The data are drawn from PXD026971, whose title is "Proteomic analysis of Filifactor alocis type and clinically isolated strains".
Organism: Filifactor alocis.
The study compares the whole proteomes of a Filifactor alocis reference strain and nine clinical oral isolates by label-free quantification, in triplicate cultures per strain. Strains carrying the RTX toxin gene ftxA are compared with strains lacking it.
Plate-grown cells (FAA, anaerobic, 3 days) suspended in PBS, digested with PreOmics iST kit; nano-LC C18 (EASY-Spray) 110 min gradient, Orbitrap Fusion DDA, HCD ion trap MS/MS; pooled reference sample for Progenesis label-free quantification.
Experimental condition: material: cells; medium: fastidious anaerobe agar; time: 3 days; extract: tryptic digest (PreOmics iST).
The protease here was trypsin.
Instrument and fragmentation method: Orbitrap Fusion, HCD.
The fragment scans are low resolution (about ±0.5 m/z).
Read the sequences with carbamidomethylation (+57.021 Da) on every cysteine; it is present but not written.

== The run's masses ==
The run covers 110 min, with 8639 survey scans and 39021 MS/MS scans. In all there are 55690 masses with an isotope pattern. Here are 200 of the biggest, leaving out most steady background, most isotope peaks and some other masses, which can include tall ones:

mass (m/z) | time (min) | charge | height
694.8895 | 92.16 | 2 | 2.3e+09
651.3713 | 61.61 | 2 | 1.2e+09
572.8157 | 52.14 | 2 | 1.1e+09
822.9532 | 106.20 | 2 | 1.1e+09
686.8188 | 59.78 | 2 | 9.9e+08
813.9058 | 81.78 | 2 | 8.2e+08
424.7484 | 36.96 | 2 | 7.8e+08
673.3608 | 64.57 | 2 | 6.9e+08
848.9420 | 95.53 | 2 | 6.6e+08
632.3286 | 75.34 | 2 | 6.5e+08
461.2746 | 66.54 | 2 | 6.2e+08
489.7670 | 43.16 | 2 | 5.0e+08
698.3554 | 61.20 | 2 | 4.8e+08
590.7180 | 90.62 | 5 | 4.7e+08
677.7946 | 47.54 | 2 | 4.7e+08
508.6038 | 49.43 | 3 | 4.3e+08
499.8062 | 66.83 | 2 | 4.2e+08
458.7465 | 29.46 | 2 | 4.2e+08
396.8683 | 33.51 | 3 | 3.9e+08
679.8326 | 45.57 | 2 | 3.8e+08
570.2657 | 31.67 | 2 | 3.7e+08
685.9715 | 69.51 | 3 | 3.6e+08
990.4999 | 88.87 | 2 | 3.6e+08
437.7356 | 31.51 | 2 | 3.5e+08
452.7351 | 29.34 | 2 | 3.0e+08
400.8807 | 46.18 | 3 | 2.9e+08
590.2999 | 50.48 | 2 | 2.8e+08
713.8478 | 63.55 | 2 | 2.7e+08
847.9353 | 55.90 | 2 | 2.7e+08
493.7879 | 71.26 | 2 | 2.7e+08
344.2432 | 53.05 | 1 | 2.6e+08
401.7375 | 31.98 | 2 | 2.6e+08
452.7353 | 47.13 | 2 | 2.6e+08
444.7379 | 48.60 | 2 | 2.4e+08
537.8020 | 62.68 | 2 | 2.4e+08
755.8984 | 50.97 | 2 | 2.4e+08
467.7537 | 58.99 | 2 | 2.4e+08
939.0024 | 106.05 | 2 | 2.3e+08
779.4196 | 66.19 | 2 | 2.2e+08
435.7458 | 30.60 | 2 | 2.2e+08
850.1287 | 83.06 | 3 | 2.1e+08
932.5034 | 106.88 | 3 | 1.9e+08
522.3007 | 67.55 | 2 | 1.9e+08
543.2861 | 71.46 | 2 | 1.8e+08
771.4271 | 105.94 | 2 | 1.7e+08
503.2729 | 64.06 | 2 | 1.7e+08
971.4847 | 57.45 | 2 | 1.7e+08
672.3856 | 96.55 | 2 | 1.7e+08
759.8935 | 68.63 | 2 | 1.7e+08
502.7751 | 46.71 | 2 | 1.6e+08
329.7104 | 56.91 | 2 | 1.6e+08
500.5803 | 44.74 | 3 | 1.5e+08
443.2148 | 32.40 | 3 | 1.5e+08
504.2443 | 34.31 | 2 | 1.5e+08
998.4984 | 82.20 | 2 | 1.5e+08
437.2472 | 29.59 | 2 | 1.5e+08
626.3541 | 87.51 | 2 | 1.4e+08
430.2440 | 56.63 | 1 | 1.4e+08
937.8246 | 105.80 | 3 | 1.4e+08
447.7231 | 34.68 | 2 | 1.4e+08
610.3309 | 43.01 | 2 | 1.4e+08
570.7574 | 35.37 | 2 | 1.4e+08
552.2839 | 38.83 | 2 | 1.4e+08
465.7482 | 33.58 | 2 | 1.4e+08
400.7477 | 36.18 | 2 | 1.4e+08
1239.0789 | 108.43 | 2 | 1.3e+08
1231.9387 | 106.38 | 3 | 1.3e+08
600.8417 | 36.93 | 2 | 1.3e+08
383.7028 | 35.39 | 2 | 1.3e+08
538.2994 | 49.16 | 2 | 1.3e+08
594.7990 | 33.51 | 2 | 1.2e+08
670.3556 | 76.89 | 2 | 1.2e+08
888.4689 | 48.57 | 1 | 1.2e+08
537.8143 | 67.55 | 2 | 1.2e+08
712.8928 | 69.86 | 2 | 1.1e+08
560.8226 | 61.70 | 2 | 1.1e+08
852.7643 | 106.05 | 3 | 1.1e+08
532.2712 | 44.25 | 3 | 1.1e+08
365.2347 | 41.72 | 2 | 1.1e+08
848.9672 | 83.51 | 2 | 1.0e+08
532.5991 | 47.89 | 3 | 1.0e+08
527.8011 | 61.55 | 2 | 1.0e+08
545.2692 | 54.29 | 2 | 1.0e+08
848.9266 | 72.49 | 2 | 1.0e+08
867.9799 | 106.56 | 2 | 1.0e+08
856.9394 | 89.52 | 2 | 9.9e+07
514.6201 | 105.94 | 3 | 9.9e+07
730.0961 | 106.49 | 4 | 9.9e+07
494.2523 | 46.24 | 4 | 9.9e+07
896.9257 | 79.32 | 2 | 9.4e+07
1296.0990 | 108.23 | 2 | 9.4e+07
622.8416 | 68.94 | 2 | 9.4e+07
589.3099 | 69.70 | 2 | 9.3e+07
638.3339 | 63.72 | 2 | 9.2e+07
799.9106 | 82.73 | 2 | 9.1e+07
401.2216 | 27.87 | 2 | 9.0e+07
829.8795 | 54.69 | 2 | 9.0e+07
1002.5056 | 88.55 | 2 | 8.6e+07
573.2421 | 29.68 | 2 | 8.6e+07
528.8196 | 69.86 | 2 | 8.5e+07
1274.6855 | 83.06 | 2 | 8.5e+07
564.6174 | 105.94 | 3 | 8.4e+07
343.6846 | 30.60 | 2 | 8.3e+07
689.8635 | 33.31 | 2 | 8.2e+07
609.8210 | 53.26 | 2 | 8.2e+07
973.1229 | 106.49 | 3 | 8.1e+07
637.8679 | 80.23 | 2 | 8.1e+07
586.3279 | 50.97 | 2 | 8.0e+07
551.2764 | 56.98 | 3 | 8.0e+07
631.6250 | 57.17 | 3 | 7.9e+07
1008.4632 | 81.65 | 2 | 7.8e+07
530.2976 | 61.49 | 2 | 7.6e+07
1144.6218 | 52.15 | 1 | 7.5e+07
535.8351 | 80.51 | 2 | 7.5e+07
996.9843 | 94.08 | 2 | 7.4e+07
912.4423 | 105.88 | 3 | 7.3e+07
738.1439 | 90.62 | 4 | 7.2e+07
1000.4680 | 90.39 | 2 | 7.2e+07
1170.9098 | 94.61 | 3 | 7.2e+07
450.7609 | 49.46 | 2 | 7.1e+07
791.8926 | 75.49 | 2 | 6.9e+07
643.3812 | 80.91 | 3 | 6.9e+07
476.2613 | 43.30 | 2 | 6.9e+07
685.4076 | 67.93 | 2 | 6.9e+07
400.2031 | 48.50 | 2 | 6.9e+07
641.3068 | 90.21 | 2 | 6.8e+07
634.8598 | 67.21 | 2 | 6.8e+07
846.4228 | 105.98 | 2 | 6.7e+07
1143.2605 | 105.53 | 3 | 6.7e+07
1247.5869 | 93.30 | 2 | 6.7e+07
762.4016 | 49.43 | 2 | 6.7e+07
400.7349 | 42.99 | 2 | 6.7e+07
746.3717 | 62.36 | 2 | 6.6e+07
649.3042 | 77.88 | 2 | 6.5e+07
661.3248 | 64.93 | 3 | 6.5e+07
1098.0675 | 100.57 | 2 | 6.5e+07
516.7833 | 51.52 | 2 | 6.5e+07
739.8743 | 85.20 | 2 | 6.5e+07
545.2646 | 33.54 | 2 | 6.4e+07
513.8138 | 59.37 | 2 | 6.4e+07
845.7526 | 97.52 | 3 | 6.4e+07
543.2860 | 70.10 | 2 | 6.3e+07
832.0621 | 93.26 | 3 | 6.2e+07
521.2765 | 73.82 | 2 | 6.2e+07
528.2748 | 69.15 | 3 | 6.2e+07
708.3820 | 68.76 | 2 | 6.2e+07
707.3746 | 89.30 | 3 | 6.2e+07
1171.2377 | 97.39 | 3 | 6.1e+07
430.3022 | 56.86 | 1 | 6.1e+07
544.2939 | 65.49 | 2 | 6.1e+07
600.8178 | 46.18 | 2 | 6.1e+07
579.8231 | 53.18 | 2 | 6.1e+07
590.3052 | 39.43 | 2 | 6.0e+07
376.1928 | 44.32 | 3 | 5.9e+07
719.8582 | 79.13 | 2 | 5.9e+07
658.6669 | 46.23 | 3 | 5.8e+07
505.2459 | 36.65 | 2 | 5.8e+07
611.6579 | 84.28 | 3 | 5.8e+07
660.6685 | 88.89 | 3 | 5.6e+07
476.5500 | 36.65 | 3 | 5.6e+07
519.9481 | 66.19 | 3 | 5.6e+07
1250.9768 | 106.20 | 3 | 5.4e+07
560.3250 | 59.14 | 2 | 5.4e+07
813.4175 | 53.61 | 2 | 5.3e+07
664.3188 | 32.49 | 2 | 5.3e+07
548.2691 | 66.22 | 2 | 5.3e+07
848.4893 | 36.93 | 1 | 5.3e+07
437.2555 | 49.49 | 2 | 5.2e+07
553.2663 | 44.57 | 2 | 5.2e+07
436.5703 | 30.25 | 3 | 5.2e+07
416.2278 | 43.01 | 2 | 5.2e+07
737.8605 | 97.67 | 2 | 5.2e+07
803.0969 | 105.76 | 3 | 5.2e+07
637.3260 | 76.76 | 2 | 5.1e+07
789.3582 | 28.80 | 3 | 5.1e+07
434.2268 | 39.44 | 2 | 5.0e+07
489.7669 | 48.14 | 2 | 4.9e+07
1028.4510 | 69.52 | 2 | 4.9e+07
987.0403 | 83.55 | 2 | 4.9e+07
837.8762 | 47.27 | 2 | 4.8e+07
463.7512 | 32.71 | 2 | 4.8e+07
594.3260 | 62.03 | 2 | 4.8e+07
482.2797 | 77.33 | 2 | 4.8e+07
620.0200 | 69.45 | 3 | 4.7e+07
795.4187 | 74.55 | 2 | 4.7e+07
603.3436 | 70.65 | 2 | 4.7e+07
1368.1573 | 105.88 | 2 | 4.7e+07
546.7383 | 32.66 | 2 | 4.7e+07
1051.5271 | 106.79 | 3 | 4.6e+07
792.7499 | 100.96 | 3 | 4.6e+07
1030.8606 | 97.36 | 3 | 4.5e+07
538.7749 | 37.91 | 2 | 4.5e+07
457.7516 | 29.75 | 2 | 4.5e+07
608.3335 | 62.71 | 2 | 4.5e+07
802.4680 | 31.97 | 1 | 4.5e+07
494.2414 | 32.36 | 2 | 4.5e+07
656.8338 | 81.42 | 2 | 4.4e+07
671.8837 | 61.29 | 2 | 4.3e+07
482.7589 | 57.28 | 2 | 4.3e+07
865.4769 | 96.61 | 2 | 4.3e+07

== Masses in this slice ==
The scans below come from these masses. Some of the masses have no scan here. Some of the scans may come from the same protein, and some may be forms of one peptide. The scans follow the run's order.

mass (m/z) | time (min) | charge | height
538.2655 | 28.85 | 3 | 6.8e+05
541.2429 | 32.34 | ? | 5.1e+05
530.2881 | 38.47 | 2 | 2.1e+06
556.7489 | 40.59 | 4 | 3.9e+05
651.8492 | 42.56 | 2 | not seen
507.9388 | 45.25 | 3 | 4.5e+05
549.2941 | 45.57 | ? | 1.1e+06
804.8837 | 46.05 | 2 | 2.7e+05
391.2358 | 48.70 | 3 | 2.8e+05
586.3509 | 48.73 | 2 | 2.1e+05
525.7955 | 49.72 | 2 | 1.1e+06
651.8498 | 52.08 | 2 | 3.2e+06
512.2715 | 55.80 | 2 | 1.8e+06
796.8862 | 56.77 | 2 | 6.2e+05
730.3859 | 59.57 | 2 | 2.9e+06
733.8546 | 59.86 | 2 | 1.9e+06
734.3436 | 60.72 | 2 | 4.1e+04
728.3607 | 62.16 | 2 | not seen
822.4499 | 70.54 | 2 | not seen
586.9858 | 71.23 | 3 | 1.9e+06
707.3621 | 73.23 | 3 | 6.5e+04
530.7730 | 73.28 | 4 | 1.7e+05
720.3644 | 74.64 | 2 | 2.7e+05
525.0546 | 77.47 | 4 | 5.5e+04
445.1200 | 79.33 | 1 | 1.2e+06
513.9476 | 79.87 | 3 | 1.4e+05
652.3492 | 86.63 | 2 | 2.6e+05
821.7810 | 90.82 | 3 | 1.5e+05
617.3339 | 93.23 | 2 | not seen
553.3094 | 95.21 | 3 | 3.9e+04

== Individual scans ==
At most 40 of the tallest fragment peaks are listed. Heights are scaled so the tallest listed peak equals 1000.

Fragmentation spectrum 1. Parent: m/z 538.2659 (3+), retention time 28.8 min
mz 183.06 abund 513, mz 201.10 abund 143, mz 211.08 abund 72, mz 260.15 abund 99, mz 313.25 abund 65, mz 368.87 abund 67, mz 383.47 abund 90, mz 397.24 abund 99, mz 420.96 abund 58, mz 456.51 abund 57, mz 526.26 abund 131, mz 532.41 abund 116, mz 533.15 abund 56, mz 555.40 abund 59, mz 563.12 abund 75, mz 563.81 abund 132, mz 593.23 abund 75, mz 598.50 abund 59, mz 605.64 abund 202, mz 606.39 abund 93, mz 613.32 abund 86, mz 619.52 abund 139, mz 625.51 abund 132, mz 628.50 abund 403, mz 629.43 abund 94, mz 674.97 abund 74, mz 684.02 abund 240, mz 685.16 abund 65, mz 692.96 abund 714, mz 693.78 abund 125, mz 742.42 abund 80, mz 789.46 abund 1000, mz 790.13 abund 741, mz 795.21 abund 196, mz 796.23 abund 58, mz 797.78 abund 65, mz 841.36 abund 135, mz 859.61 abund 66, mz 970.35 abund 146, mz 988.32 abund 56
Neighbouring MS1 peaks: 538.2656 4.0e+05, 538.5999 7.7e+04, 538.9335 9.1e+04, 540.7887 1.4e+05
Peak labels: [(260.15, "y2"), (397.24, "y3"), (526.26, "y4"), (625.51, "y5"), (313.25, "y5++"), (628.50, "y10++"), (692.96, "y11++"), (742.42, "y12++"), (859.61, "b7"), (988.32, "b8"), (368.87, "y6-H2O++"), (619.52, "y10-H2O++"), (684.02, "y11-H2O++"), (211.08, "b2-H2O"), (841.36, "b7-H2O"), (970.35, "b8-H2O"), (201.10, "a2"), (532.41, "p-H2O+++")]
Candidate: EVESREEEVEHIK (99%)
Protein: Ribonuclease Y (rny, D6GSE5)

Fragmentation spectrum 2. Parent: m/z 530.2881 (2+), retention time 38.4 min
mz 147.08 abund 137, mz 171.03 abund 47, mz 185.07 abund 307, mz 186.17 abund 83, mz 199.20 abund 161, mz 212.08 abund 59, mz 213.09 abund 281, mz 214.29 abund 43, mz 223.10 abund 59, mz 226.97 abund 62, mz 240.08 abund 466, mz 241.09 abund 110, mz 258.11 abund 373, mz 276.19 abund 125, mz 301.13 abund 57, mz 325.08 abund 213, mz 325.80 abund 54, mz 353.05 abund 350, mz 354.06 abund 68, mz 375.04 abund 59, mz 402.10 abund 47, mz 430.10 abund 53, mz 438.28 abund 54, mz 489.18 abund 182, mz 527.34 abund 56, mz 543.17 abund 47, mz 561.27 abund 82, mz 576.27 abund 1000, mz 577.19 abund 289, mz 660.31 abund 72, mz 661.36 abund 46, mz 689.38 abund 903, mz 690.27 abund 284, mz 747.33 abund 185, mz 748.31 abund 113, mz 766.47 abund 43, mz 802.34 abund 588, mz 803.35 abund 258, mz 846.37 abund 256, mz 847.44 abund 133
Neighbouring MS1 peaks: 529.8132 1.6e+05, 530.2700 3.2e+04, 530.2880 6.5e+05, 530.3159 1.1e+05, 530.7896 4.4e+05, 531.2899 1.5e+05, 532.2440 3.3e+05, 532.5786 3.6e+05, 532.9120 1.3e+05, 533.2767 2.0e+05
Peak labels: [(147.08, "y1"), (276.19, "y2"), (489.18, "y4"), (576.27, "y5"), (689.38, "y6"), (802.34, "y7"), (258.11, "b2"), (240.08, "b2-H2O"), (766.47, "b7-H2O"), (577.19, "y5 iso1"), (690.27, "y6 iso1"), (803.35, "y7 iso1")]
Candidate: EQIISNVEK (99%)
Protein: Ribonuclease Y (rny, D6GSE5)

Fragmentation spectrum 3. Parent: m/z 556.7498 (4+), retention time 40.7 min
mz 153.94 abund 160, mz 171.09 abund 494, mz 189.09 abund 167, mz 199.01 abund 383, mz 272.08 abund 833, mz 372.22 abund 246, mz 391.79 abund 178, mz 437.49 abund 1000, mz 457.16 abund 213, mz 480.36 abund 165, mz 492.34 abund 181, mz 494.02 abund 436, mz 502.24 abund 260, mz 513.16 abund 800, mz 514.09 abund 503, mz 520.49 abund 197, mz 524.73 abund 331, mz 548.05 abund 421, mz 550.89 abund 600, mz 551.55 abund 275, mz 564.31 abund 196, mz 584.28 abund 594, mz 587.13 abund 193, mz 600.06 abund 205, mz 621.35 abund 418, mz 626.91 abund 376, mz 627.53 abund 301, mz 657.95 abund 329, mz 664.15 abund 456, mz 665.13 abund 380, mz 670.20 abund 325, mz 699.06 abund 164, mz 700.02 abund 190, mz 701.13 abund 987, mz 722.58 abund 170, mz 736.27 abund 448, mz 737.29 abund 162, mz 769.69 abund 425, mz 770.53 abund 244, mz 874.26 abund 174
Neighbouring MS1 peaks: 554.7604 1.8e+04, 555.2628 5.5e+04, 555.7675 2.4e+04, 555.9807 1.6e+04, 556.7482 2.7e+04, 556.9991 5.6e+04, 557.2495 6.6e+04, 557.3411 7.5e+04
Peak labels: [(272.08, "y2"), (564.31, "y4"), (736.27, "y6"), (437.49, "y7++"), (600.06, "y10++"), (701.13, "y12++"), (769.69, "y13++"), (584.28, "y15+++"), (670.20, "y17+++"), (699.06, "y18+++"), (457.16, "b4-H2O"), (189.09, "a2"), (737.29, "y6 iso1")]
Candidate: ESEEVIHAMSTHHGDYEPR (99%)
Protein: Ribonuclease Y (rny, D6GSE5)

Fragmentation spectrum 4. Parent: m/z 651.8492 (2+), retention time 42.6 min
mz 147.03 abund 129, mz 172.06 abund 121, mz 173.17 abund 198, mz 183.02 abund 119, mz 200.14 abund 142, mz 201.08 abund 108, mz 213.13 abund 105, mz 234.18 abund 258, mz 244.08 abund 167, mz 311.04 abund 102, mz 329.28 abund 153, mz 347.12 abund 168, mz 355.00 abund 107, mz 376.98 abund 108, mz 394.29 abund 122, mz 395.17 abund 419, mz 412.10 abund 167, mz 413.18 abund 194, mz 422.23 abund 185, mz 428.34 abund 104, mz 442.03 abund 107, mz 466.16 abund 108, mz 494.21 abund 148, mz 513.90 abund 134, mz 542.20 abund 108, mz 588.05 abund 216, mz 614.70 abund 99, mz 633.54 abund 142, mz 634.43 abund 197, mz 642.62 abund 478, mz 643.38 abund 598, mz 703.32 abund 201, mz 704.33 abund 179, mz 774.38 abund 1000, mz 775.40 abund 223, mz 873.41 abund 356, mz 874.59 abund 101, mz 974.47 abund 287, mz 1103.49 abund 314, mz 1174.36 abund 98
Peak labels: [(147.03, "y1"), (234.18, "y2"), (347.12, "y3"), (703.32, "y6"), (774.38, "y7"), (873.41, "y8"), (974.47, "y9"), (1103.49, "y10"), (200.14, "b2"), (428.34, "y8-H2O++"), (183.02, "b2-NH3"), (311.04, "b3-H2O"), (412.10, "b4-H2O"), (413.18, "b4-NH3"), (172.06, "a2"), (642.62, "p-H2O++"), (775.40, "y7 iso1"), (874.59, "y8 iso1")]
Candidate: QAETVADQIISK (99%)
Protein: Ribonuclease Y (rny, D6GSE5)

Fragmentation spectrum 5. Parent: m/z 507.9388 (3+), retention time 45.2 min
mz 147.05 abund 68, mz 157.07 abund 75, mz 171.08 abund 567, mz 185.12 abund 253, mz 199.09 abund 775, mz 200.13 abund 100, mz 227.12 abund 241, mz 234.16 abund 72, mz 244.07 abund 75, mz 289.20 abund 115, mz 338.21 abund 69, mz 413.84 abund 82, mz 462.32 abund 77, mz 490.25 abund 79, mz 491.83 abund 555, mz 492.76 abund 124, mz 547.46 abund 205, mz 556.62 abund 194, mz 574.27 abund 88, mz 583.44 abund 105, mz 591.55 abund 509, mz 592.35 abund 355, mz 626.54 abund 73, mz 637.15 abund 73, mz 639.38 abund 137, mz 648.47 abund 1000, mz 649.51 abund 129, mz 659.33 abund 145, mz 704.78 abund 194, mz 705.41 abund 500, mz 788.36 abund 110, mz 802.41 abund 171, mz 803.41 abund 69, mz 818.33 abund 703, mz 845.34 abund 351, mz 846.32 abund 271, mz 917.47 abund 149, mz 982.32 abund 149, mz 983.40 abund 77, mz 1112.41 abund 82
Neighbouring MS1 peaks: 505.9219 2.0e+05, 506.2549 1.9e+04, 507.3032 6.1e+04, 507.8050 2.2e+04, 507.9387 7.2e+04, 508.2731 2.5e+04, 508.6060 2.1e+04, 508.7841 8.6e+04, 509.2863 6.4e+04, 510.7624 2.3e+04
Peak labels: [(289.20, "y2"), (659.33, "y5"), (788.36, "y6"), (845.34, "y7"), (982.32, "y8"), (491.83, "y8++"), (556.62, "y9++"), (591.55, "y10++"), (648.47, "y11++"), (704.78, "y12++"), (227.12, "b2"), (157.07, "y1-H2O"), (547.46, "y9-H2O++"), (639.38, "y11-H2O++"), (199.09, "a2"), (983.40, "y8 iso1")]
Candidate: LLIAEHGEQLENR (99%)
Protein: Ppx/GppA phosphatase family protein (HMPREF0389_00580, D6GSM2)

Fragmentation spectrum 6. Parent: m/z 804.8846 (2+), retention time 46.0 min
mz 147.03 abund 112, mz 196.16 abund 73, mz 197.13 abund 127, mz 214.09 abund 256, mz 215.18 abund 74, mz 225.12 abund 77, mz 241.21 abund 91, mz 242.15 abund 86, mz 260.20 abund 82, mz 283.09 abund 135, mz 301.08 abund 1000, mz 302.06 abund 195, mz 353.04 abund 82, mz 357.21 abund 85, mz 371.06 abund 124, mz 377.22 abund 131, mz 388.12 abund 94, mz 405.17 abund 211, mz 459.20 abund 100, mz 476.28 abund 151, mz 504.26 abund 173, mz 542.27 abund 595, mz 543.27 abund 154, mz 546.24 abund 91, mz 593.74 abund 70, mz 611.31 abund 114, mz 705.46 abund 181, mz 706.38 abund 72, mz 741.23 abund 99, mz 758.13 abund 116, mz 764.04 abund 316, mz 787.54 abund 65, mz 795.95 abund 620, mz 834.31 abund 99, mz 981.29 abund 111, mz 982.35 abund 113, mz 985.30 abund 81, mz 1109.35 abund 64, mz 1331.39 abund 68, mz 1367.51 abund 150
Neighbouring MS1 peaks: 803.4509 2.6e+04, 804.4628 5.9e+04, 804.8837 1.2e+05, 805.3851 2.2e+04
Peak labels: [(147.03, "y1"), (260.20, "y2"), (388.12, "y3"), (542.27, "y5"), (705.46, "y6"), (834.31, "y7"), (981.29, "y8"), (1109.35, "y9"), (1367.51, "y11"), (741.23, "y12++"), (371.06, "b3"), (546.24, "y9-H2O++"), (225.12, "b2-NH3"), (353.04, "b3-H2O"), (758.13, "b6-NH3"), (1331.39, "b11-H2O"), (214.09, "a2"), (795.95, "p-H2O++"), (543.27, "y5 iso1"), (706.38, "y6 iso1")]
Candidate: QIEEQM[+15.9949]EYPGQIK (99%)
Protein: Ribonuclease Y (rny, D6GSE5)

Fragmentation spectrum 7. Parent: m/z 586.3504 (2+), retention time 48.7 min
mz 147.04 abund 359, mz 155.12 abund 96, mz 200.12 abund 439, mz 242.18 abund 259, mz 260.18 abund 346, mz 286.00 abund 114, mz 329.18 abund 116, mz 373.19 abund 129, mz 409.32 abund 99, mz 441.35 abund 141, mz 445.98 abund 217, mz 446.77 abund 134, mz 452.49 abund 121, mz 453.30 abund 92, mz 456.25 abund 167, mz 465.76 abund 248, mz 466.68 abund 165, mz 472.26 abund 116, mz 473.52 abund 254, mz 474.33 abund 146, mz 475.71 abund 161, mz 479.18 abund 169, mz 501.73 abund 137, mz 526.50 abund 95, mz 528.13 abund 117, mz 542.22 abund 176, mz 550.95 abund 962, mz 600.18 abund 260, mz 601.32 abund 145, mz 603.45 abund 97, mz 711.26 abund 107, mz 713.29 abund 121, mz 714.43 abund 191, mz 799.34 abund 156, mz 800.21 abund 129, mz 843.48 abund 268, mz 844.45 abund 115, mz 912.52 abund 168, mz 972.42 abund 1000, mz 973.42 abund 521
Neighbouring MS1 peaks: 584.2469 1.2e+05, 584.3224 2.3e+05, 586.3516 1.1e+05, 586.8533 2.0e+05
Peak labels: [(147.04, "y1"), (260.18, "y2"), (373.19, "y3"), (472.26, "y4"), (601.32, "y5"), (714.43, "y6"), (843.48, "y7"), (972.42, "y8"), (550.95, "y9++"), (200.12, "b2"), (329.18, "b3"), (799.34, "b7"), (912.52, "b8"), (242.18, "y2-H2O"), (844.45, "y7 iso1"), (973.42, "y8 iso1")]
Candidate: AKEEIEVILK (99%)
Protein: Ribonuclease Y (rny, D6GSE5)

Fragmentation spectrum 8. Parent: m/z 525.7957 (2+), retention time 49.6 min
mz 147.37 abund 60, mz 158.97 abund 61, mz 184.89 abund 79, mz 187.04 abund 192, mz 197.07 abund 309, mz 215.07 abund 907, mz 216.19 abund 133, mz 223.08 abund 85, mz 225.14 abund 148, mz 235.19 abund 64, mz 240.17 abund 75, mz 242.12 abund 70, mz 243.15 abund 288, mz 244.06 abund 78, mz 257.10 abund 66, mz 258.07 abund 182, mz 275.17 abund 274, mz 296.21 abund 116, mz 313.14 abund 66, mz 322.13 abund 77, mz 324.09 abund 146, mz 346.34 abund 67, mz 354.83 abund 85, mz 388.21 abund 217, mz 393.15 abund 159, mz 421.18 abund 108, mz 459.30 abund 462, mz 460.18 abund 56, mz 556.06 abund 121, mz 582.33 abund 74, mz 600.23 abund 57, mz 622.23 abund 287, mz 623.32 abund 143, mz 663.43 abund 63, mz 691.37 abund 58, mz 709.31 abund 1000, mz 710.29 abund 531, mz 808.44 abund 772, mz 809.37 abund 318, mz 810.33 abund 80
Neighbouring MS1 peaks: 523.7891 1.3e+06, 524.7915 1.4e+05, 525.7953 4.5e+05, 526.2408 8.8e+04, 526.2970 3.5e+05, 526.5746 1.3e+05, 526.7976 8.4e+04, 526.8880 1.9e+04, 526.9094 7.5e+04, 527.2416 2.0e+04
Peak labels: [(275.17, "y2"), (388.21, "y3"), (459.30, "y4"), (622.23, "y5"), (709.31, "y6"), (808.44, "y7"), (243.15, "b2"), (663.43, "b6"), (257.10, "y2-H2O"), (258.07, "y2-NH3"), (691.37, "y6-H2O"), (346.34, "y6-H2O++"), (225.14, "b2-H2O"), (324.09, "b3-H2O"), (215.07, "a2"), (460.18, "y4 iso1"), (623.32, "y5 iso1"), (710.29, "y6 iso1"), (809.37, "y7 iso1")]
Candidate: EIVSYAIQK (99%)
Protein: Ribonuclease Y (rny, D6GSE5)

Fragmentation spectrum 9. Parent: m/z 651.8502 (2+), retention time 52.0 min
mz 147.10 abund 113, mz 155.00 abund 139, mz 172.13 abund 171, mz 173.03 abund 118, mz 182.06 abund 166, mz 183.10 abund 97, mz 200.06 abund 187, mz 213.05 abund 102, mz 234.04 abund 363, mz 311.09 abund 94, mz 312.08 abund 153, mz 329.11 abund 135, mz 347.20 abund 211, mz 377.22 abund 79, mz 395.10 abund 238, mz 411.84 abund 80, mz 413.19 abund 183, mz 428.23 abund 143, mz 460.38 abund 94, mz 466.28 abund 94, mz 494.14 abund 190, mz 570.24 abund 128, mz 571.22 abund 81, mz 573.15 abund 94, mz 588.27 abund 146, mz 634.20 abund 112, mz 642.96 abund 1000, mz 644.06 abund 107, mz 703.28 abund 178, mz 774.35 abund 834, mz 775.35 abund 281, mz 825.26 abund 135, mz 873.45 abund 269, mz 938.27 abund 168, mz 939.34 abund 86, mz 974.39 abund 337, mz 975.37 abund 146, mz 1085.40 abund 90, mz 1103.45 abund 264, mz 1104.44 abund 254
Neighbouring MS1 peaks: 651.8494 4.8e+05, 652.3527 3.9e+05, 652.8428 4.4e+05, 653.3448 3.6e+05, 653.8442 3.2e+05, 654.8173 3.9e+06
Same precursor as scan 4, but 9 min later. Shared peaks include that scan's y1, y2, y3, y6, y7, y8, y9 and y10.
Peak labels: [(147.10, "y1"), (234.04, "y2"), (347.20, "y3"), (588.27, "y5"), (703.28, "y6"), (774.35, "y7"), (873.45, "y8"), (974.39, "y9"), (1103.45, "y10"), (200.06, "b2"), (329.11, "b3"), (570.24, "y5-H2O"), (182.06, "b2-H2O"), (311.09, "b3-H2O"), (312.08, "b3-NH3"), (413.19, "b4-NH3"), (825.26, "b8-H2O"), (172.13, "a2"), (642.96, "p-H2O++"), (775.35, "y7 iso1"), (975.37, "y9 iso1")]
Candidate: QAETVADQIISK (99%)
Protein: Ribonuclease Y (rny, D6GSE5)

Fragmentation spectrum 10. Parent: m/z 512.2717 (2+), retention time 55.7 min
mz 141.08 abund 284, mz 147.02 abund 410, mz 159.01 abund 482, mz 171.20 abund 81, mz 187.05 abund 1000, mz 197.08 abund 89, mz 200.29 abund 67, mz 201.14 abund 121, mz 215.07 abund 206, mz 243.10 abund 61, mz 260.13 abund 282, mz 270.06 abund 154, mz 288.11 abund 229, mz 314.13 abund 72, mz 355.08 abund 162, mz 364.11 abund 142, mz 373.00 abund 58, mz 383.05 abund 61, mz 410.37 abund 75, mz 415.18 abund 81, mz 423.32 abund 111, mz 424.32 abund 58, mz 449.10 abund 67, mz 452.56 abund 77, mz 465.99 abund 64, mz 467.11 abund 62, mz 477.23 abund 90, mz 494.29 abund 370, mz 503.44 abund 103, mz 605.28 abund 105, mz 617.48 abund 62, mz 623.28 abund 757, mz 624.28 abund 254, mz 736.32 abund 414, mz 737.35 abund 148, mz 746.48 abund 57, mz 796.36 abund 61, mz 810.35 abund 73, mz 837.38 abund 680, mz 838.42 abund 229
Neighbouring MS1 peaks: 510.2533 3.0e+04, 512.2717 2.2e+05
Peak labels: [(147.02, "y1"), (260.13, "y2"), (423.32, "y3"), (494.29, "y4"), (623.28, "y5"), (736.32, "y6"), (837.38, "y7"), (187.05, "b2"), (288.11, "b3"), (243.10, "y2-NH3"), (477.23, "y4-NH3"), (605.28, "y5-H2O"), (410.37, "y7-H2O++"), (270.06, "b3-H2O"), (383.05, "b4-H2O"), (159.01, "a2"), (503.44, "p-H2O++"), (624.28, "y5 iso1"), (737.35, "y6 iso1"), (838.42, "y7 iso1")]
Candidate: GETLEAYIK (99%)
Protein: Ribonuclease Y (rny, D6GSE5)

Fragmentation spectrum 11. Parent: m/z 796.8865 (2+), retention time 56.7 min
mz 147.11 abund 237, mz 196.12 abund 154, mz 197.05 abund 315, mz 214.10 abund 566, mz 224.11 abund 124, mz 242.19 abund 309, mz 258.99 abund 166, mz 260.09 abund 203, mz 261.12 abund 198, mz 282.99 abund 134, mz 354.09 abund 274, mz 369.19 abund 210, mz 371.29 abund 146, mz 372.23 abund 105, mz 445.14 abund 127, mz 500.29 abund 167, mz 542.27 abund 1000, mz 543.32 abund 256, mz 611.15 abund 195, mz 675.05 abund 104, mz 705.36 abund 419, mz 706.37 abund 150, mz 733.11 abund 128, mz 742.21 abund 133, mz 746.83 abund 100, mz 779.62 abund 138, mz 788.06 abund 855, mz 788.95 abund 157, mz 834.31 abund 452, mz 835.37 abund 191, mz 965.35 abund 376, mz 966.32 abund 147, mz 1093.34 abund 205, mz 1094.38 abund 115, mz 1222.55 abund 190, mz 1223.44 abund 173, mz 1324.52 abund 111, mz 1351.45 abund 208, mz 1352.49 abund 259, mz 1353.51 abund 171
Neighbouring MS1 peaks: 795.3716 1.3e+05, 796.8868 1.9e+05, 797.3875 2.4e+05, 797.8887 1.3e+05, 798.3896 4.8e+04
Against scan 6, this peptide measures about 16.00 Da lighter. Shared peaks include that scan's b3, y1, y2, y5, y6 and y7. Shifted by that mass, divided by the ion's charge: scan 6's y8 to 965.35, y9 to 1093.34, y11 to 1351.45, y12++ to 733.11.
Peak labels: [(147.11, "y1"), (260.09, "y2"), (445.14, "y4"), (542.27, "y5"), (705.36, "y6"), (834.31, "y7"), (965.35, "y8"), (1093.34, "y9"), (1222.55, "y10"), (1351.45, "y11"), (733.11, "y12++"), (242.19, "b2"), (371.29, "b3"), (500.29, "b4"), (224.11, "b2-H2O"), (354.09, "b3-NH3"), (611.15, "b5-NH3"), (742.21, "b6-NH3"), (214.10, "a2"), (788.06, "p-H2O++"), (543.32, "y5 iso1"), (706.37, "y6 iso1"), (835.37, "y7 iso1"), (966.32, "y8 iso1"), (1094.38, "y9 iso1"), (1223.44, "y10 iso1")]
Candidate: QIEEQMEYPGQIK (99%)
Protein: Ribonuclease Y (rny, D6GSE5)

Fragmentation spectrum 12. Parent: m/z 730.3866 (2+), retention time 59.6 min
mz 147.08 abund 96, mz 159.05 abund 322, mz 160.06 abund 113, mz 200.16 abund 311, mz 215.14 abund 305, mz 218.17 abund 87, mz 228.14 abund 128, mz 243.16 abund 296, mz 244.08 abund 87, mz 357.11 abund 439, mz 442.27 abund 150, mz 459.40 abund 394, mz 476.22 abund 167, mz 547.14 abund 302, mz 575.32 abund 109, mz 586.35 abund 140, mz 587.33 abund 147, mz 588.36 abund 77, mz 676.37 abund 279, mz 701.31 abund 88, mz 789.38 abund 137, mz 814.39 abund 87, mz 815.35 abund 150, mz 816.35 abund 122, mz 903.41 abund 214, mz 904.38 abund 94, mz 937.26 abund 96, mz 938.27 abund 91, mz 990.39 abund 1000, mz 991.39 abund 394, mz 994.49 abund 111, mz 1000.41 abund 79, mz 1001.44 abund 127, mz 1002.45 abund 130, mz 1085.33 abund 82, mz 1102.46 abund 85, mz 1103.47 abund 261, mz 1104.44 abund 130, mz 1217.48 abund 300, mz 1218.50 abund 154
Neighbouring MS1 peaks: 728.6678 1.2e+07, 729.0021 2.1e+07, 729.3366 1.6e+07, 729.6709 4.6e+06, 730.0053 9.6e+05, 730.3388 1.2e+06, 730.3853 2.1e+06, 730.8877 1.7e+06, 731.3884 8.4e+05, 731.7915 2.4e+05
Peak labels: [(147.08, "y1"), (218.17, "y2"), (476.22, "y4"), (575.32, "y5"), (676.37, "y6"), (789.38, "y7"), (903.41, "y8"), (990.39, "y9"), (1103.47, "y10"), (1217.48, "y11"), (243.16, "b2"), (357.11, "b3"), (200.16, "y2-H2O"), (215.14, "a2"), (442.27, "a4"), (904.38, "y8 iso1"), (991.39, "y9 iso1"), (1104.44, "y10 iso1"), (1218.50, "y11 iso1")]
Candidate: LENISNLTVEEAK (99%)
Protein: Ribonuclease Y (rny, D6GSE5)

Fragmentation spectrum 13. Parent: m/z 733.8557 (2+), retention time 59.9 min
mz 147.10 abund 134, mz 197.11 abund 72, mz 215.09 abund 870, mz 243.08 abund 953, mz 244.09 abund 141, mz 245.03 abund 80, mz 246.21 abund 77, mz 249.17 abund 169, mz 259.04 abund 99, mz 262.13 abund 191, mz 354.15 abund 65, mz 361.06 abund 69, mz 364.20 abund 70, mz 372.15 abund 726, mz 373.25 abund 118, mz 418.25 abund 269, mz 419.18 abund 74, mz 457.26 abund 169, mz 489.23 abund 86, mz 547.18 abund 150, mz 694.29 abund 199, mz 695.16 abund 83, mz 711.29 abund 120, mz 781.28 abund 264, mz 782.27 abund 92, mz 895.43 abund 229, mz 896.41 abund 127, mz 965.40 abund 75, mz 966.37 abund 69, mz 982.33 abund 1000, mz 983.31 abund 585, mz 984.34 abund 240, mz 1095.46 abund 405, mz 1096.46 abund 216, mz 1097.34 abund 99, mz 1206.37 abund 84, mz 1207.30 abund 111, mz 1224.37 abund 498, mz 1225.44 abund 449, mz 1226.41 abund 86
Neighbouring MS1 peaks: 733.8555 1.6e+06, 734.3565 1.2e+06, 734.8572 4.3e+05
Peak labels: [(147.10, "y1"), (262.13, "y2"), (361.06, "y3"), (418.25, "y4"), (547.18, "y5"), (694.29, "y6"), (781.28, "y7"), (895.43, "y8"), (982.33, "y9"), (1095.46, "y10"), (1224.37, "y11"), (243.08, "b2"), (372.15, "b3"), (965.40, "y9-NH3"), (354.15, "b3-H2O"), (215.09, "a2"), (457.26, "a4"), (373.25, "b3 iso1"), (419.18, "y4 iso1"), (695.16, "y6 iso1"), (782.27, "y7 iso1"), (896.41, "y8 iso1"), (983.31, "y9 iso1"), (1096.46, "y10 iso1"), (1225.44, "y11 iso1")]
Candidate: LEEISNSFEGVDK (99%)
Protein: Ribonuclease Y (rny, D6GSE5)

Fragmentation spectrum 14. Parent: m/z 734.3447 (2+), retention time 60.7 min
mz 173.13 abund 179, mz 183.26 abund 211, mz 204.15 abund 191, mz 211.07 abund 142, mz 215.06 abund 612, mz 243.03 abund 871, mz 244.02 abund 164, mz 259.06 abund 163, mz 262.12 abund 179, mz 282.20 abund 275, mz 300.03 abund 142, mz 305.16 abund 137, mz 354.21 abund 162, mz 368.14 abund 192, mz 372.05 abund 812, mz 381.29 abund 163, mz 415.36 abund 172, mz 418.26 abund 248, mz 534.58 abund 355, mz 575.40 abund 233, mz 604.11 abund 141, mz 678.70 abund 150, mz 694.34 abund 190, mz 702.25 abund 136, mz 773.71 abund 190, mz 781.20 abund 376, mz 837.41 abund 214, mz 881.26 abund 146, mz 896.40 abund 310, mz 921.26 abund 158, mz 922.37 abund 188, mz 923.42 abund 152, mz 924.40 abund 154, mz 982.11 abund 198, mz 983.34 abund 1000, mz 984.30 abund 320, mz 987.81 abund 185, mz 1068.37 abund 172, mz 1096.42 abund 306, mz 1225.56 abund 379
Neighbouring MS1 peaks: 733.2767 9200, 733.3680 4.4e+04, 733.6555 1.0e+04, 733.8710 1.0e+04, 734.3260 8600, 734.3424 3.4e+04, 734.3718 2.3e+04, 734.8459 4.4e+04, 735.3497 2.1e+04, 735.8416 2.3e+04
Compared with scan 13, the neutral mass is about 0.98 Da heavier. The peaks in common include that scan's b2, b3, y2, y4, y6 and y7.
Peak labels: [(262.12, "y2"), (418.26, "y4"), (694.34, "y6"), (781.20, "y7"), (896.40, "y8"), (983.34, "y9"), (1096.42, "y10"), (1225.56, "y11"), (243.03, "b2"), (372.05, "b3"), (921.26, "b8"), (354.21, "b3-H2O"), (215.06, "a2"), (984.30, "y9 iso1")]
Candidate: LEEISN[+0.9840]SFEGVDK (99%)
Protein: Ribonuclease Y (rny, D6GSE5)

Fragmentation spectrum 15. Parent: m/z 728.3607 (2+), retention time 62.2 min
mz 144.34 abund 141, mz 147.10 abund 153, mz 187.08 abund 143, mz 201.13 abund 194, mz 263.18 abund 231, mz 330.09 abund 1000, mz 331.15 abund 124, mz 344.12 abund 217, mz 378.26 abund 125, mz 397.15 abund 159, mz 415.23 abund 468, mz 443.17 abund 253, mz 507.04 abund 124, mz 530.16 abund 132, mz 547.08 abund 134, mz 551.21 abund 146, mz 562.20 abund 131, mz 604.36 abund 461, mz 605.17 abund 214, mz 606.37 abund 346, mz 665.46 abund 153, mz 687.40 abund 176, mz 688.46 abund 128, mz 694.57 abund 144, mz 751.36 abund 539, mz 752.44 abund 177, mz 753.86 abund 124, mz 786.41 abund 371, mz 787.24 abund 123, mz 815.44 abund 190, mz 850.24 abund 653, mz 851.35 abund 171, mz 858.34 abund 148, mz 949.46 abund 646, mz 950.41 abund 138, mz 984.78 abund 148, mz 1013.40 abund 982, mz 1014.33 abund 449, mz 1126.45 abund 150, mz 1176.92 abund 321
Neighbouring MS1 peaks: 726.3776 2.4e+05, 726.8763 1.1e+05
Peak labels: [(547.08, "y5"), (604.36, "y6"), (751.36, "y7"), (850.24, "y8"), (1013.40, "y9"), (1126.45, "y10"), (330.09, "b3"), (443.17, "b4"), (606.37, "b5"), (530.16, "y5-NH3"), (687.40, "b6-H2O"), (187.08, "a2"), (415.23, "a4"), (605.17, "y6 iso1"), (752.44, "y7 iso1"), (851.35, "y8 iso1"), (1014.33, "y9 iso1")]
Candidate: VDDIYVM[+15.9949]GTSALR (99%)
Protein: Ppx/GppA phosphatase family protein (HMPREF0389_00580, D6GSM2)

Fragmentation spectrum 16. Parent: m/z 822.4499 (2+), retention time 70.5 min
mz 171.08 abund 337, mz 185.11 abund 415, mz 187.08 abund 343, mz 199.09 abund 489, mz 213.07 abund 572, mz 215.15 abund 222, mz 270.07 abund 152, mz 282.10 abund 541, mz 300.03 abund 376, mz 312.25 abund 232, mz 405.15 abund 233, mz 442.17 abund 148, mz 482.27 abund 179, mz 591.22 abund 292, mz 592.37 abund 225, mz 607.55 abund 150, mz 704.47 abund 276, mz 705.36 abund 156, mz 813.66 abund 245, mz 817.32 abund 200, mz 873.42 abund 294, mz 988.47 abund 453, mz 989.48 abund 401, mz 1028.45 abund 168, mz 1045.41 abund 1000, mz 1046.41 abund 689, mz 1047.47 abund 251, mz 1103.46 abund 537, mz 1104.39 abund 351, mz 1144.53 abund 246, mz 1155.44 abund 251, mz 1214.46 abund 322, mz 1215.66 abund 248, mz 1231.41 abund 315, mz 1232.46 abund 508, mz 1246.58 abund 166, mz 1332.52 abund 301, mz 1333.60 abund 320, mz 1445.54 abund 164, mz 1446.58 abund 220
Peak labels: [(405.15, "y3"), (591.22, "y5"), (704.47, "y6"), (817.32, "y7"), (988.47, "y9"), (1103.46, "y10"), (1231.41, "y11"), (1445.54, "y13"), (199.09, "b2"), (300.03, "b3"), (282.10, "b3-H2O"), (171.08, "a2"), (813.66, "p-H2O++"), (705.36, "y6 iso1"), (1104.39, "y10 iso1")]
Candidate: VVTIQDGNILSVEEK (98%)
Protein: ABC transporter, ATP-binding protein (HMPREF0389_01451, D6GTL3)

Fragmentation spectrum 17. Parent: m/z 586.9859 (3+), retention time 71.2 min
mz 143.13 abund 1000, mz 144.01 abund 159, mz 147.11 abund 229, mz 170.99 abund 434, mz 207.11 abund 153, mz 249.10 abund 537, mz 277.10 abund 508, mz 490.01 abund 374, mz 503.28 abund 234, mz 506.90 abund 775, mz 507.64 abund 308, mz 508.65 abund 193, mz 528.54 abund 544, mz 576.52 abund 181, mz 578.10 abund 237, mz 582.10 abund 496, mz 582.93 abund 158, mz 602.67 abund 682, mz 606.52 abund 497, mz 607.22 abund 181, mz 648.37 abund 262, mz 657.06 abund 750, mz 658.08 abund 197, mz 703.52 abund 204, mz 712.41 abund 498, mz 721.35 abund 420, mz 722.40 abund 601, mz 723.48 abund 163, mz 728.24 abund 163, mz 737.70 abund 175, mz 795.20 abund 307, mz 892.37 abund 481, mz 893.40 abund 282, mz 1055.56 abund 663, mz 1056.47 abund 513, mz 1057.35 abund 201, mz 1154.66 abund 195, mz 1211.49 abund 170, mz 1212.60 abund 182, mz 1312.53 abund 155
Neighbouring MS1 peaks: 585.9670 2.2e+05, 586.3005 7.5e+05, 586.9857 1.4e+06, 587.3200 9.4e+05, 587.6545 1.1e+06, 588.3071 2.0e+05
Peak labels: [(147.11, "y1"), (722.40, "y6"), (892.37, "y8"), (1055.56, "y9"), (528.54, "y9++"), (1154.66, "y10"), (578.10, "y10++"), (606.52, "y11++"), (657.06, "y12++"), (721.35, "y13++"), (795.20, "y14++"), (170.99, "b2"), (143.13, "a2"), (723.48, "y6 iso1"), (893.40, "y8 iso1"), (1056.47, "y9 iso1")]
Candidate: AVFETGVYGLHPELVK (99%)
Protein: Ribonuclease Y (rny, D6GSE5)

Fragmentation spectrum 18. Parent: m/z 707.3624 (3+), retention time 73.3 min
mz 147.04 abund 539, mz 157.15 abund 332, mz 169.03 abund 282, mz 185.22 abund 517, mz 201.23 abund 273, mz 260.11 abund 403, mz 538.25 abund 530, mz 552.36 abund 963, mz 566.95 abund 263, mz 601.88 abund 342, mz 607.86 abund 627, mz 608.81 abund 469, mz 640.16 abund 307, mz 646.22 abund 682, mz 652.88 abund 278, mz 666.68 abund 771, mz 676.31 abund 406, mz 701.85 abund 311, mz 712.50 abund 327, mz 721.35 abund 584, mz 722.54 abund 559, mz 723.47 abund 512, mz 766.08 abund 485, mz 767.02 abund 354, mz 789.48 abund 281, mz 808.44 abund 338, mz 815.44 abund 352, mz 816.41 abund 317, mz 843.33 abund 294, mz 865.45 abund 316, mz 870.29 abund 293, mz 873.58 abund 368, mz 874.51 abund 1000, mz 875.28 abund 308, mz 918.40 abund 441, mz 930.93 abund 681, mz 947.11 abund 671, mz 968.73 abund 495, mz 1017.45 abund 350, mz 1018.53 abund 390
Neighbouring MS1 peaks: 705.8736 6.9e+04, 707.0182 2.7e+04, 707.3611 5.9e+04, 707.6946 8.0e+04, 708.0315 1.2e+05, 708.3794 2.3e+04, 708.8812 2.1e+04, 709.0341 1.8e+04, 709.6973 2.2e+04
Peak labels: [(147.04, "y1"), (260.11, "y2"), (676.31, "y6"), (789.48, "y7"), (918.40, "y8"), (1017.45, "y9"), (721.35, "y13++"), (607.86, "y16+++"), (968.73, "y17++"), (646.22, "y17+++"), (552.36, "b10++"), (601.88, "b11++"), (666.68, "b12++"), (874.51, "b16++"), (930.93, "b17++"), (652.88, "b18-H2O+++"), (157.15, "a2"), (865.45, "b8 or b16-H2O++")]
Candidate: ALDHEIEGTHVEIGMDLLK (99%)
Protein: Ribonuclease Y (rny, D6GSE5)

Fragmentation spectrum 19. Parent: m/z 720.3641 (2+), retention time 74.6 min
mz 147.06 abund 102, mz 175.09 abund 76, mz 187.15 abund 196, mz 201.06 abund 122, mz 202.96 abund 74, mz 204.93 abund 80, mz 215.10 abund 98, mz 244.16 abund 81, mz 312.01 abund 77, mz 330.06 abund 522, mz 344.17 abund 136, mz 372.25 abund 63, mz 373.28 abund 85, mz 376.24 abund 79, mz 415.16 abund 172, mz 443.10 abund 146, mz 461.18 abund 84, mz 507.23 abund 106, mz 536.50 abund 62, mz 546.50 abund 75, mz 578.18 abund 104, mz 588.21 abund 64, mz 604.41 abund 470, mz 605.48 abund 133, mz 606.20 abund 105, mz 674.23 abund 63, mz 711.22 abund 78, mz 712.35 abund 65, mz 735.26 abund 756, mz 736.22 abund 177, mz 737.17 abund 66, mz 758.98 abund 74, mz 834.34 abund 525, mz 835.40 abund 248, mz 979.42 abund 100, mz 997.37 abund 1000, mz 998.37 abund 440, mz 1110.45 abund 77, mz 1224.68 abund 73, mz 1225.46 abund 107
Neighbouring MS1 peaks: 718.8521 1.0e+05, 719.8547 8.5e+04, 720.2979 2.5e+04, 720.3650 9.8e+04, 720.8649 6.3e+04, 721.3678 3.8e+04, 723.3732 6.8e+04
Relative to scan 15, this peptide measures about 15.99 Da lighter. Recurring here: scan 15's b3, b4, b5 and y6. Shifted by that mass: scan 15's y7 to 735.26, y8 to 834.34, y9 to 997.37, y10 to 1110.45.
Peak labels: [(175.09, "y1"), (604.41, "y6"), (735.26, "y7"), (834.34, "y8"), (997.37, "y9"), (1110.45, "y10"), (1225.46, "y11"), (215.10, "b2"), (330.06, "b3"), (443.10, "b4"), (606.20, "b5"), (979.42, "y9-H2O"), (312.01, "b3-H2O"), (588.21, "b5-H2O"), (187.15, "a2"), (415.16, "a4"), (578.18, "a5"), (711.22, "p-H2O++"), (605.48, "y6 iso1"), (736.22, "y7 iso1"), (835.40, "y8 iso1"), (998.37, "y9 iso1")]
Candidate: VDDIYVMGTSALR (99%)
Protein: Ppx/GppA phosphatase family protein (HMPREF0389_00580, D6GSM2)

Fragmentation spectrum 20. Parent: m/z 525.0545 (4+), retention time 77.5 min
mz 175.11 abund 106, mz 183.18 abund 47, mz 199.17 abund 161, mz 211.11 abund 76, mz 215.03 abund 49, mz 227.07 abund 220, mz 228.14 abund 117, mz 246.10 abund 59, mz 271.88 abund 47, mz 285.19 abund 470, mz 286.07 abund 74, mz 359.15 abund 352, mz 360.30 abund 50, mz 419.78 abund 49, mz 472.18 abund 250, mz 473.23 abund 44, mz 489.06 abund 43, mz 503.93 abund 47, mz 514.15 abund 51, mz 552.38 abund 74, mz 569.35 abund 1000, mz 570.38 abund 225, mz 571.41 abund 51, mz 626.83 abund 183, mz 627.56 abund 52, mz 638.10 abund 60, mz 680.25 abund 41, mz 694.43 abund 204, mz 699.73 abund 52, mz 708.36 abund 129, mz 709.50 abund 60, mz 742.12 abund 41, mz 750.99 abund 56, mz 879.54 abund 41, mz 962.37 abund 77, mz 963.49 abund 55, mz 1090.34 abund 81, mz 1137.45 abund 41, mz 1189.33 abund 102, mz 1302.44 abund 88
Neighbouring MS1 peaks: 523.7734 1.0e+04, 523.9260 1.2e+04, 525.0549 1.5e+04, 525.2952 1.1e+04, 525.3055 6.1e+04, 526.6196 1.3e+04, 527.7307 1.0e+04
Peak labels: [(175.11, "y1"), (246.10, "y2"), (359.15, "y3"), (472.18, "y4"), (569.35, "y5"), (285.19, "y5++"), (227.07, "b2"), (1137.45, "b10"), (626.83, "b11++"), (708.36, "b12++"), (552.38, "y5-NH3"), (199.17, "a2"), (879.54, "a8"), (360.30, "y3 iso1"), (473.23, "y4 iso1"), (570.38, "y5 iso1")]
Candidate: ILVKPDKIDDDYLPLLAR (99%)
Protein: Ribonuclease Y (rny, D6GSE5)

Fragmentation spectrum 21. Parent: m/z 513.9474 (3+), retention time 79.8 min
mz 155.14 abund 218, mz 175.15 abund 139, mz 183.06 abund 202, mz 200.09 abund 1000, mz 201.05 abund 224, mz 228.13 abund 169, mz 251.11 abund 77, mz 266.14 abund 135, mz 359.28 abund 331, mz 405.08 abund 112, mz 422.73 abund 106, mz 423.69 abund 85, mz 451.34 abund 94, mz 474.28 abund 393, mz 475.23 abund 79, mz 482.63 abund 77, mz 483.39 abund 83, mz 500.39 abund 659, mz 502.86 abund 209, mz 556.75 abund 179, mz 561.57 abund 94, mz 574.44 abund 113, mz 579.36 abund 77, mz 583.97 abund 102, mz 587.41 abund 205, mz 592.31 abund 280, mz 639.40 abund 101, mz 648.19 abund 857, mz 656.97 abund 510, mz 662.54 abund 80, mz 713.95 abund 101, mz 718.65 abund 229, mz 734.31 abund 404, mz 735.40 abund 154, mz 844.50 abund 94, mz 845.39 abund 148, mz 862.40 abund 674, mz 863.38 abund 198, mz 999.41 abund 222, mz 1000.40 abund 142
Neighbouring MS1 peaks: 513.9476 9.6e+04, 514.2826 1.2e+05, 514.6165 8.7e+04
Peak labels: [(175.15, "y1"), (359.28, "y3"), (474.28, "y4"), (587.41, "y5"), (734.31, "y6"), (862.40, "y7"), (999.41, "y8"), (500.39, "y8++"), (556.75, "y9++"), (592.31, "y10++"), (656.97, "y11++"), (228.13, "b2"), (648.19, "b11++"), (844.50, "y7-H2O"), (422.73, "y7-H2O++"), (200.09, "a2"), (475.23, "y4 iso1"), (735.40, "y6 iso1"), (863.38, "y7 iso1"), (1000.40, "y8 iso1")]
Candidate: NLEALHQFIDLAR (99%)
Protein: Ppx/GppA phosphatase family protein (HMPREF0389_00580, D6GSM2)

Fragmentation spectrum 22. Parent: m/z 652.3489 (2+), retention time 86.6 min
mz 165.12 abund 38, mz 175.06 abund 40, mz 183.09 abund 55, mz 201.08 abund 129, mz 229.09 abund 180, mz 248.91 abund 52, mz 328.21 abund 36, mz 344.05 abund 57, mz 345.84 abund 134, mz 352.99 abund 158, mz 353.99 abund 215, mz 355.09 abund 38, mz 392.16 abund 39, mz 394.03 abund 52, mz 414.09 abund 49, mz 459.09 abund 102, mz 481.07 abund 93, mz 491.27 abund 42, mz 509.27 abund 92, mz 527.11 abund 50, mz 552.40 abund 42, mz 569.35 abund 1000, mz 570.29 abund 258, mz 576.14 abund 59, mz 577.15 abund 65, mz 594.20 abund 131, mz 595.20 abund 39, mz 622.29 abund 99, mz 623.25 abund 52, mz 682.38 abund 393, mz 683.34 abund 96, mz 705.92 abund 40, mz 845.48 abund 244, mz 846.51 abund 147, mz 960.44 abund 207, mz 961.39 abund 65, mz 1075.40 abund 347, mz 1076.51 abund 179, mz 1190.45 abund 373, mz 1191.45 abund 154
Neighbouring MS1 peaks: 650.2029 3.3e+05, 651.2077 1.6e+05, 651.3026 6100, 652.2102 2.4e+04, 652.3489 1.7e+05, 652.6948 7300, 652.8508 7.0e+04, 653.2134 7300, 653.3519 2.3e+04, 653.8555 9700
Compared with scan 20, this peptide measures about 793.51 Da lighter. Shared peaks include that scan's y1 and y5. Shifted by that mass: scan 20's b10 to 344.05 (b3 here).
Peak labels: [(175.06, "y1"), (569.35, "y5"), (682.38, "y6"), (845.48, "y7"), (960.44, "y8"), (481.07, "y8++"), (1075.40, "y9"), (1190.45, "y10"), (229.09, "b2"), (344.05, "b3"), (459.09, "b4"), (622.29, "b5"), (552.40, "y5-NH3"), (201.08, "a2"), (594.20, "a5"), (570.29, "y5 iso1"), (623.25, "b5 iso1"), (683.34, "y6 iso1"), (846.51, "y7 iso1"), (961.39, "y8 iso1"), (1076.51, "y9 iso1"), (1191.45, "y10 iso1")]
Candidate: IDDDYLPLLAR (99%)
Protein: Ribonuclease Y (rny, D6GSE5)

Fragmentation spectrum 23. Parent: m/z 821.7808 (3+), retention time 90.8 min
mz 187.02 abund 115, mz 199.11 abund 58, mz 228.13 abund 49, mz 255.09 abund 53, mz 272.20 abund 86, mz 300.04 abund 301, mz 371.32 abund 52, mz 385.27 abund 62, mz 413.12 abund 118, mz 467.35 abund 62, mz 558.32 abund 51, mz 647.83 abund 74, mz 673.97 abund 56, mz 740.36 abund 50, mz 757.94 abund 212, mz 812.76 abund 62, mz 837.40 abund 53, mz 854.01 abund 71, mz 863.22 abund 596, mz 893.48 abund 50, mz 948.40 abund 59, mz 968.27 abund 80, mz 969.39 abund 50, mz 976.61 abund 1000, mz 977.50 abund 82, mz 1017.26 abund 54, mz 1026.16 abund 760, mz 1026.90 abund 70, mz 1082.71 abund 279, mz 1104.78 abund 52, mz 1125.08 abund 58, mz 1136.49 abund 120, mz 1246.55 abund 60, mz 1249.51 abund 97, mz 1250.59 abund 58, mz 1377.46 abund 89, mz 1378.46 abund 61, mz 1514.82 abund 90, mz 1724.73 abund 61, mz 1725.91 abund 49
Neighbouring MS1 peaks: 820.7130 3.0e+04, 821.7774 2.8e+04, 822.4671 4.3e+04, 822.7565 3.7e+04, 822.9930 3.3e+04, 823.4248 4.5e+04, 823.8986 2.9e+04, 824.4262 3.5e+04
Peak labels: [(893.48, "y7"), (1136.49, "y9"), (1249.51, "y10"), (1377.46, "y11"), (1514.82, "y12"), (757.94, "y12++"), (1724.73, "y14"), (863.22, "y14++"), (948.40, "y16++"), (976.61, "y17++"), (1026.16, "y18++"), (1082.71, "y19++"), (187.02, "b2"), (300.04, "b3"), (413.12, "b4"), (854.01, "y14-H2O++"), (272.20, "a3"), (1250.59, "y10 iso1"), (1378.46, "y11 iso1"), (1725.91, "y14 iso1")]
Candidate: GEIIVGGIPIHQLNEEEVTLFR (99%)
Protein: ABC transporter, ATP-binding protein (HMPREF0389_01451, D6GTL3)

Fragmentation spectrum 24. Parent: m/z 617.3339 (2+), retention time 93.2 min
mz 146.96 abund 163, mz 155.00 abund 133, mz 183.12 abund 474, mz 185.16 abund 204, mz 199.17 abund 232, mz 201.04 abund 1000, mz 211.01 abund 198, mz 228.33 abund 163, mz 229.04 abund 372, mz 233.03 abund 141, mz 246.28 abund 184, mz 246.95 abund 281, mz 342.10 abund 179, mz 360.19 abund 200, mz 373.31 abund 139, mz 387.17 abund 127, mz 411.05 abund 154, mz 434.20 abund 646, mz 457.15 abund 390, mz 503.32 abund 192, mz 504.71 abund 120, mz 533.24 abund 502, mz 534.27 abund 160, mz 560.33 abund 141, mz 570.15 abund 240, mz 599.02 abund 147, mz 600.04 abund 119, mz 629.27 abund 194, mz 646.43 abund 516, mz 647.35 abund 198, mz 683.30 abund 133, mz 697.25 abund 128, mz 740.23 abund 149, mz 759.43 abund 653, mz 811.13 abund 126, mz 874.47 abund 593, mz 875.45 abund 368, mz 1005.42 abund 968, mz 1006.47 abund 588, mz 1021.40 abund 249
Peak labels: [(146.96, "y1"), (246.28, "y2"), (434.20, "y4"), (533.24, "y5"), (646.43, "y6"), (759.43, "y7"), (874.47, "y8"), (1005.42, "y9"), (503.32, "y9++"), (229.04, "b2"), (360.19, "b3"), (629.27, "y6-NH3"), (211.01, "b2-H2O"), (342.10, "b3-H2O"), (457.15, "b4-H2O"), (570.15, "b5-H2O"), (683.30, "b6-H2O"), (201.04, "a2"), (534.27, "y5 iso1"), (647.35, "y6 iso1"), (875.45, "y8 iso1"), (1006.47, "y9 iso1")]
Candidate: EVMDLIVGMVK (99%)
Protein: ABC transporter, ATP-binding protein (HMPREF0389_01451, D6GTL3)

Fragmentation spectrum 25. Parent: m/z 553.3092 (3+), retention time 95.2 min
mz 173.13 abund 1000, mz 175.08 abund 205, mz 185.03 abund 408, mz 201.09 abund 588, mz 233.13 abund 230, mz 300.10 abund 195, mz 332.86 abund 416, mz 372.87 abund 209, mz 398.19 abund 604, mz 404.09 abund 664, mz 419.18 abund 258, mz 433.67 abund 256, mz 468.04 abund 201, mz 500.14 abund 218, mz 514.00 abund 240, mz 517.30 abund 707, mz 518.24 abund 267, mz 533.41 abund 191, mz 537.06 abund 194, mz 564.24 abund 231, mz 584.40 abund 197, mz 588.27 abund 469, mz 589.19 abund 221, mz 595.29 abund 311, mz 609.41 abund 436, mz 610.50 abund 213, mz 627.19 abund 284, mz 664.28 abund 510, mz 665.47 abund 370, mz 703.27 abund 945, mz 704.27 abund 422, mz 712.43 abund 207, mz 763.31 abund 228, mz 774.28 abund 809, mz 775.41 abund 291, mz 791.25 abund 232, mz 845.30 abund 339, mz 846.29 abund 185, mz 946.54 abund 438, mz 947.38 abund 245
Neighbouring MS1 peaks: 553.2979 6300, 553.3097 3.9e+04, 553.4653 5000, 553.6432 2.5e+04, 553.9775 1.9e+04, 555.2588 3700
Peak labels: [(175.08, "y1"), (404.09, "y4"), (517.30, "y5"), (588.27, "y6"), (703.27, "y7"), (774.28, "y8"), (845.30, "y9"), (946.54, "y10"), (201.09, "b2"), (500.14, "b5"), (712.43, "b7"), (300.10, "y3-NH3"), (595.29, "b6-H2O"), (398.19, "b8-H2O++"), (433.67, "b9-H2O++"), (173.13, "a2"), (518.24, "y5 iso1"), (589.19, "y6 iso1"), (704.27, "y7 iso1"), (775.41, "y8 iso1"), (846.29, "y9 iso1"), (947.38, "y10 iso1")]
Candidate: TVEAVLVTAADAISAAR (99%)
Protein: Ribonuclease Y (rny, D6GSE5)

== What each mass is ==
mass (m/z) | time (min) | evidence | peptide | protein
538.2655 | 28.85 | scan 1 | EVESREEEVEHIK | rny
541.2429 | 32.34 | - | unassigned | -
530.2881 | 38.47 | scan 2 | EQIISNVEK | rny
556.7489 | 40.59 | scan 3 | ESEEVIHAMSTHHGDYEPR | rny
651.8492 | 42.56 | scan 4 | QAETVADQIISK | rny
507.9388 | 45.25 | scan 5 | LLIAEHGEQLENR | Ppx/GppA phosphatase family protein (D6GSM2)
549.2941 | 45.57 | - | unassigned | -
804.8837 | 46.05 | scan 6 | QIEEQM[+15.9949]EYPGQIK | rny
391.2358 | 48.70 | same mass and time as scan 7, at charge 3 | AKEEIEVILK | rny
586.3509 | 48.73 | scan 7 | AKEEIEVILK | rny
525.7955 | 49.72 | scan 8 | EIVSYAIQK | rny
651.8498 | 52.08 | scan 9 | QAETVADQIISK | rny
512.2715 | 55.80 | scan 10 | GETLEAYIK | rny
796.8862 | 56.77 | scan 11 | QIEEQMEYPGQIK | rny
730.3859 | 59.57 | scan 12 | LENISNLTVEEAK | rny
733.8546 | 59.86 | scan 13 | LEEISNSFEGVDK | rny
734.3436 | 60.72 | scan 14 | LEEISN[+0.9840]SFEGVDK | rny
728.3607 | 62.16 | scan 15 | VDDIYVM[+15.9949]GTSALR | Ppx/GppA phosphatase family protein (D6GSM2)
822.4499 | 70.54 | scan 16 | VVTIQDGNILSVEEK | ABC transporter, ATP-binding protein (D6GTL3)
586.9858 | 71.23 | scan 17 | AVFETGVYGLHPELVK | rny
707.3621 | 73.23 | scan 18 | ALDHEIEGTHVEIGMDLLK | rny
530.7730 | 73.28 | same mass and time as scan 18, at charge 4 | ALDHEIEGTHVEIGMDLLK | rny
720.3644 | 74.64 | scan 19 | VDDIYVMGTSALR | Ppx/GppA phosphatase family protein (D6GSM2)
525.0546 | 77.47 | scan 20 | ILVKPDKIDDDYLPLLAR | rny
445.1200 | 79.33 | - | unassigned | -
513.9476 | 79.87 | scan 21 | NLEALHQFIDLAR | Ppx/GppA phosphatase family protein (D6GSM2)
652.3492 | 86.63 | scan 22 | IDDDYLPLLAR | rny
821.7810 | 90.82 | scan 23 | GEIIVGGIPIHQLNEEEVTLFR | ABC transporter, ATP-binding protein (D6GTL3)
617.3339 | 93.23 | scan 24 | EVMDLIVGMVK | ABC transporter, ATP-binding protein (D6GTL3)
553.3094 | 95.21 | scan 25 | TVEAVLVTAADAISAAR | rny

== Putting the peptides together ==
- Scans 1, 2, 3, 4, 6, 7, 8, 9, 10, 11, 12, 13, 14, 17, 18, 20, 22 and 25: 15 peptides of Ribonuclease Y (rny, D6GSE5). These scans cover residues 37-48, 134-146, 153-174, 201-209, 300-309, 315-330, 382-400, 404-439, 444-452, 457-469, 481-498 and 503-515 of its 529 residues.
- Scans 5, 15, 19 and 21: 3 peptides of Ppx/GppA phosphatase family protein (HMPREF0389_00580, D6GSM2). These scans cover residues 16-28, 55-67 and 71-83 of its 307 residues.
- Scans 16, 23 and 24: 3 peptides of ABC transporter, ATP-binding protein (HMPREF0389_01451, D6GTL3). These scans cover residues 80-101, 199-209 and 231-245 of its 262 residues.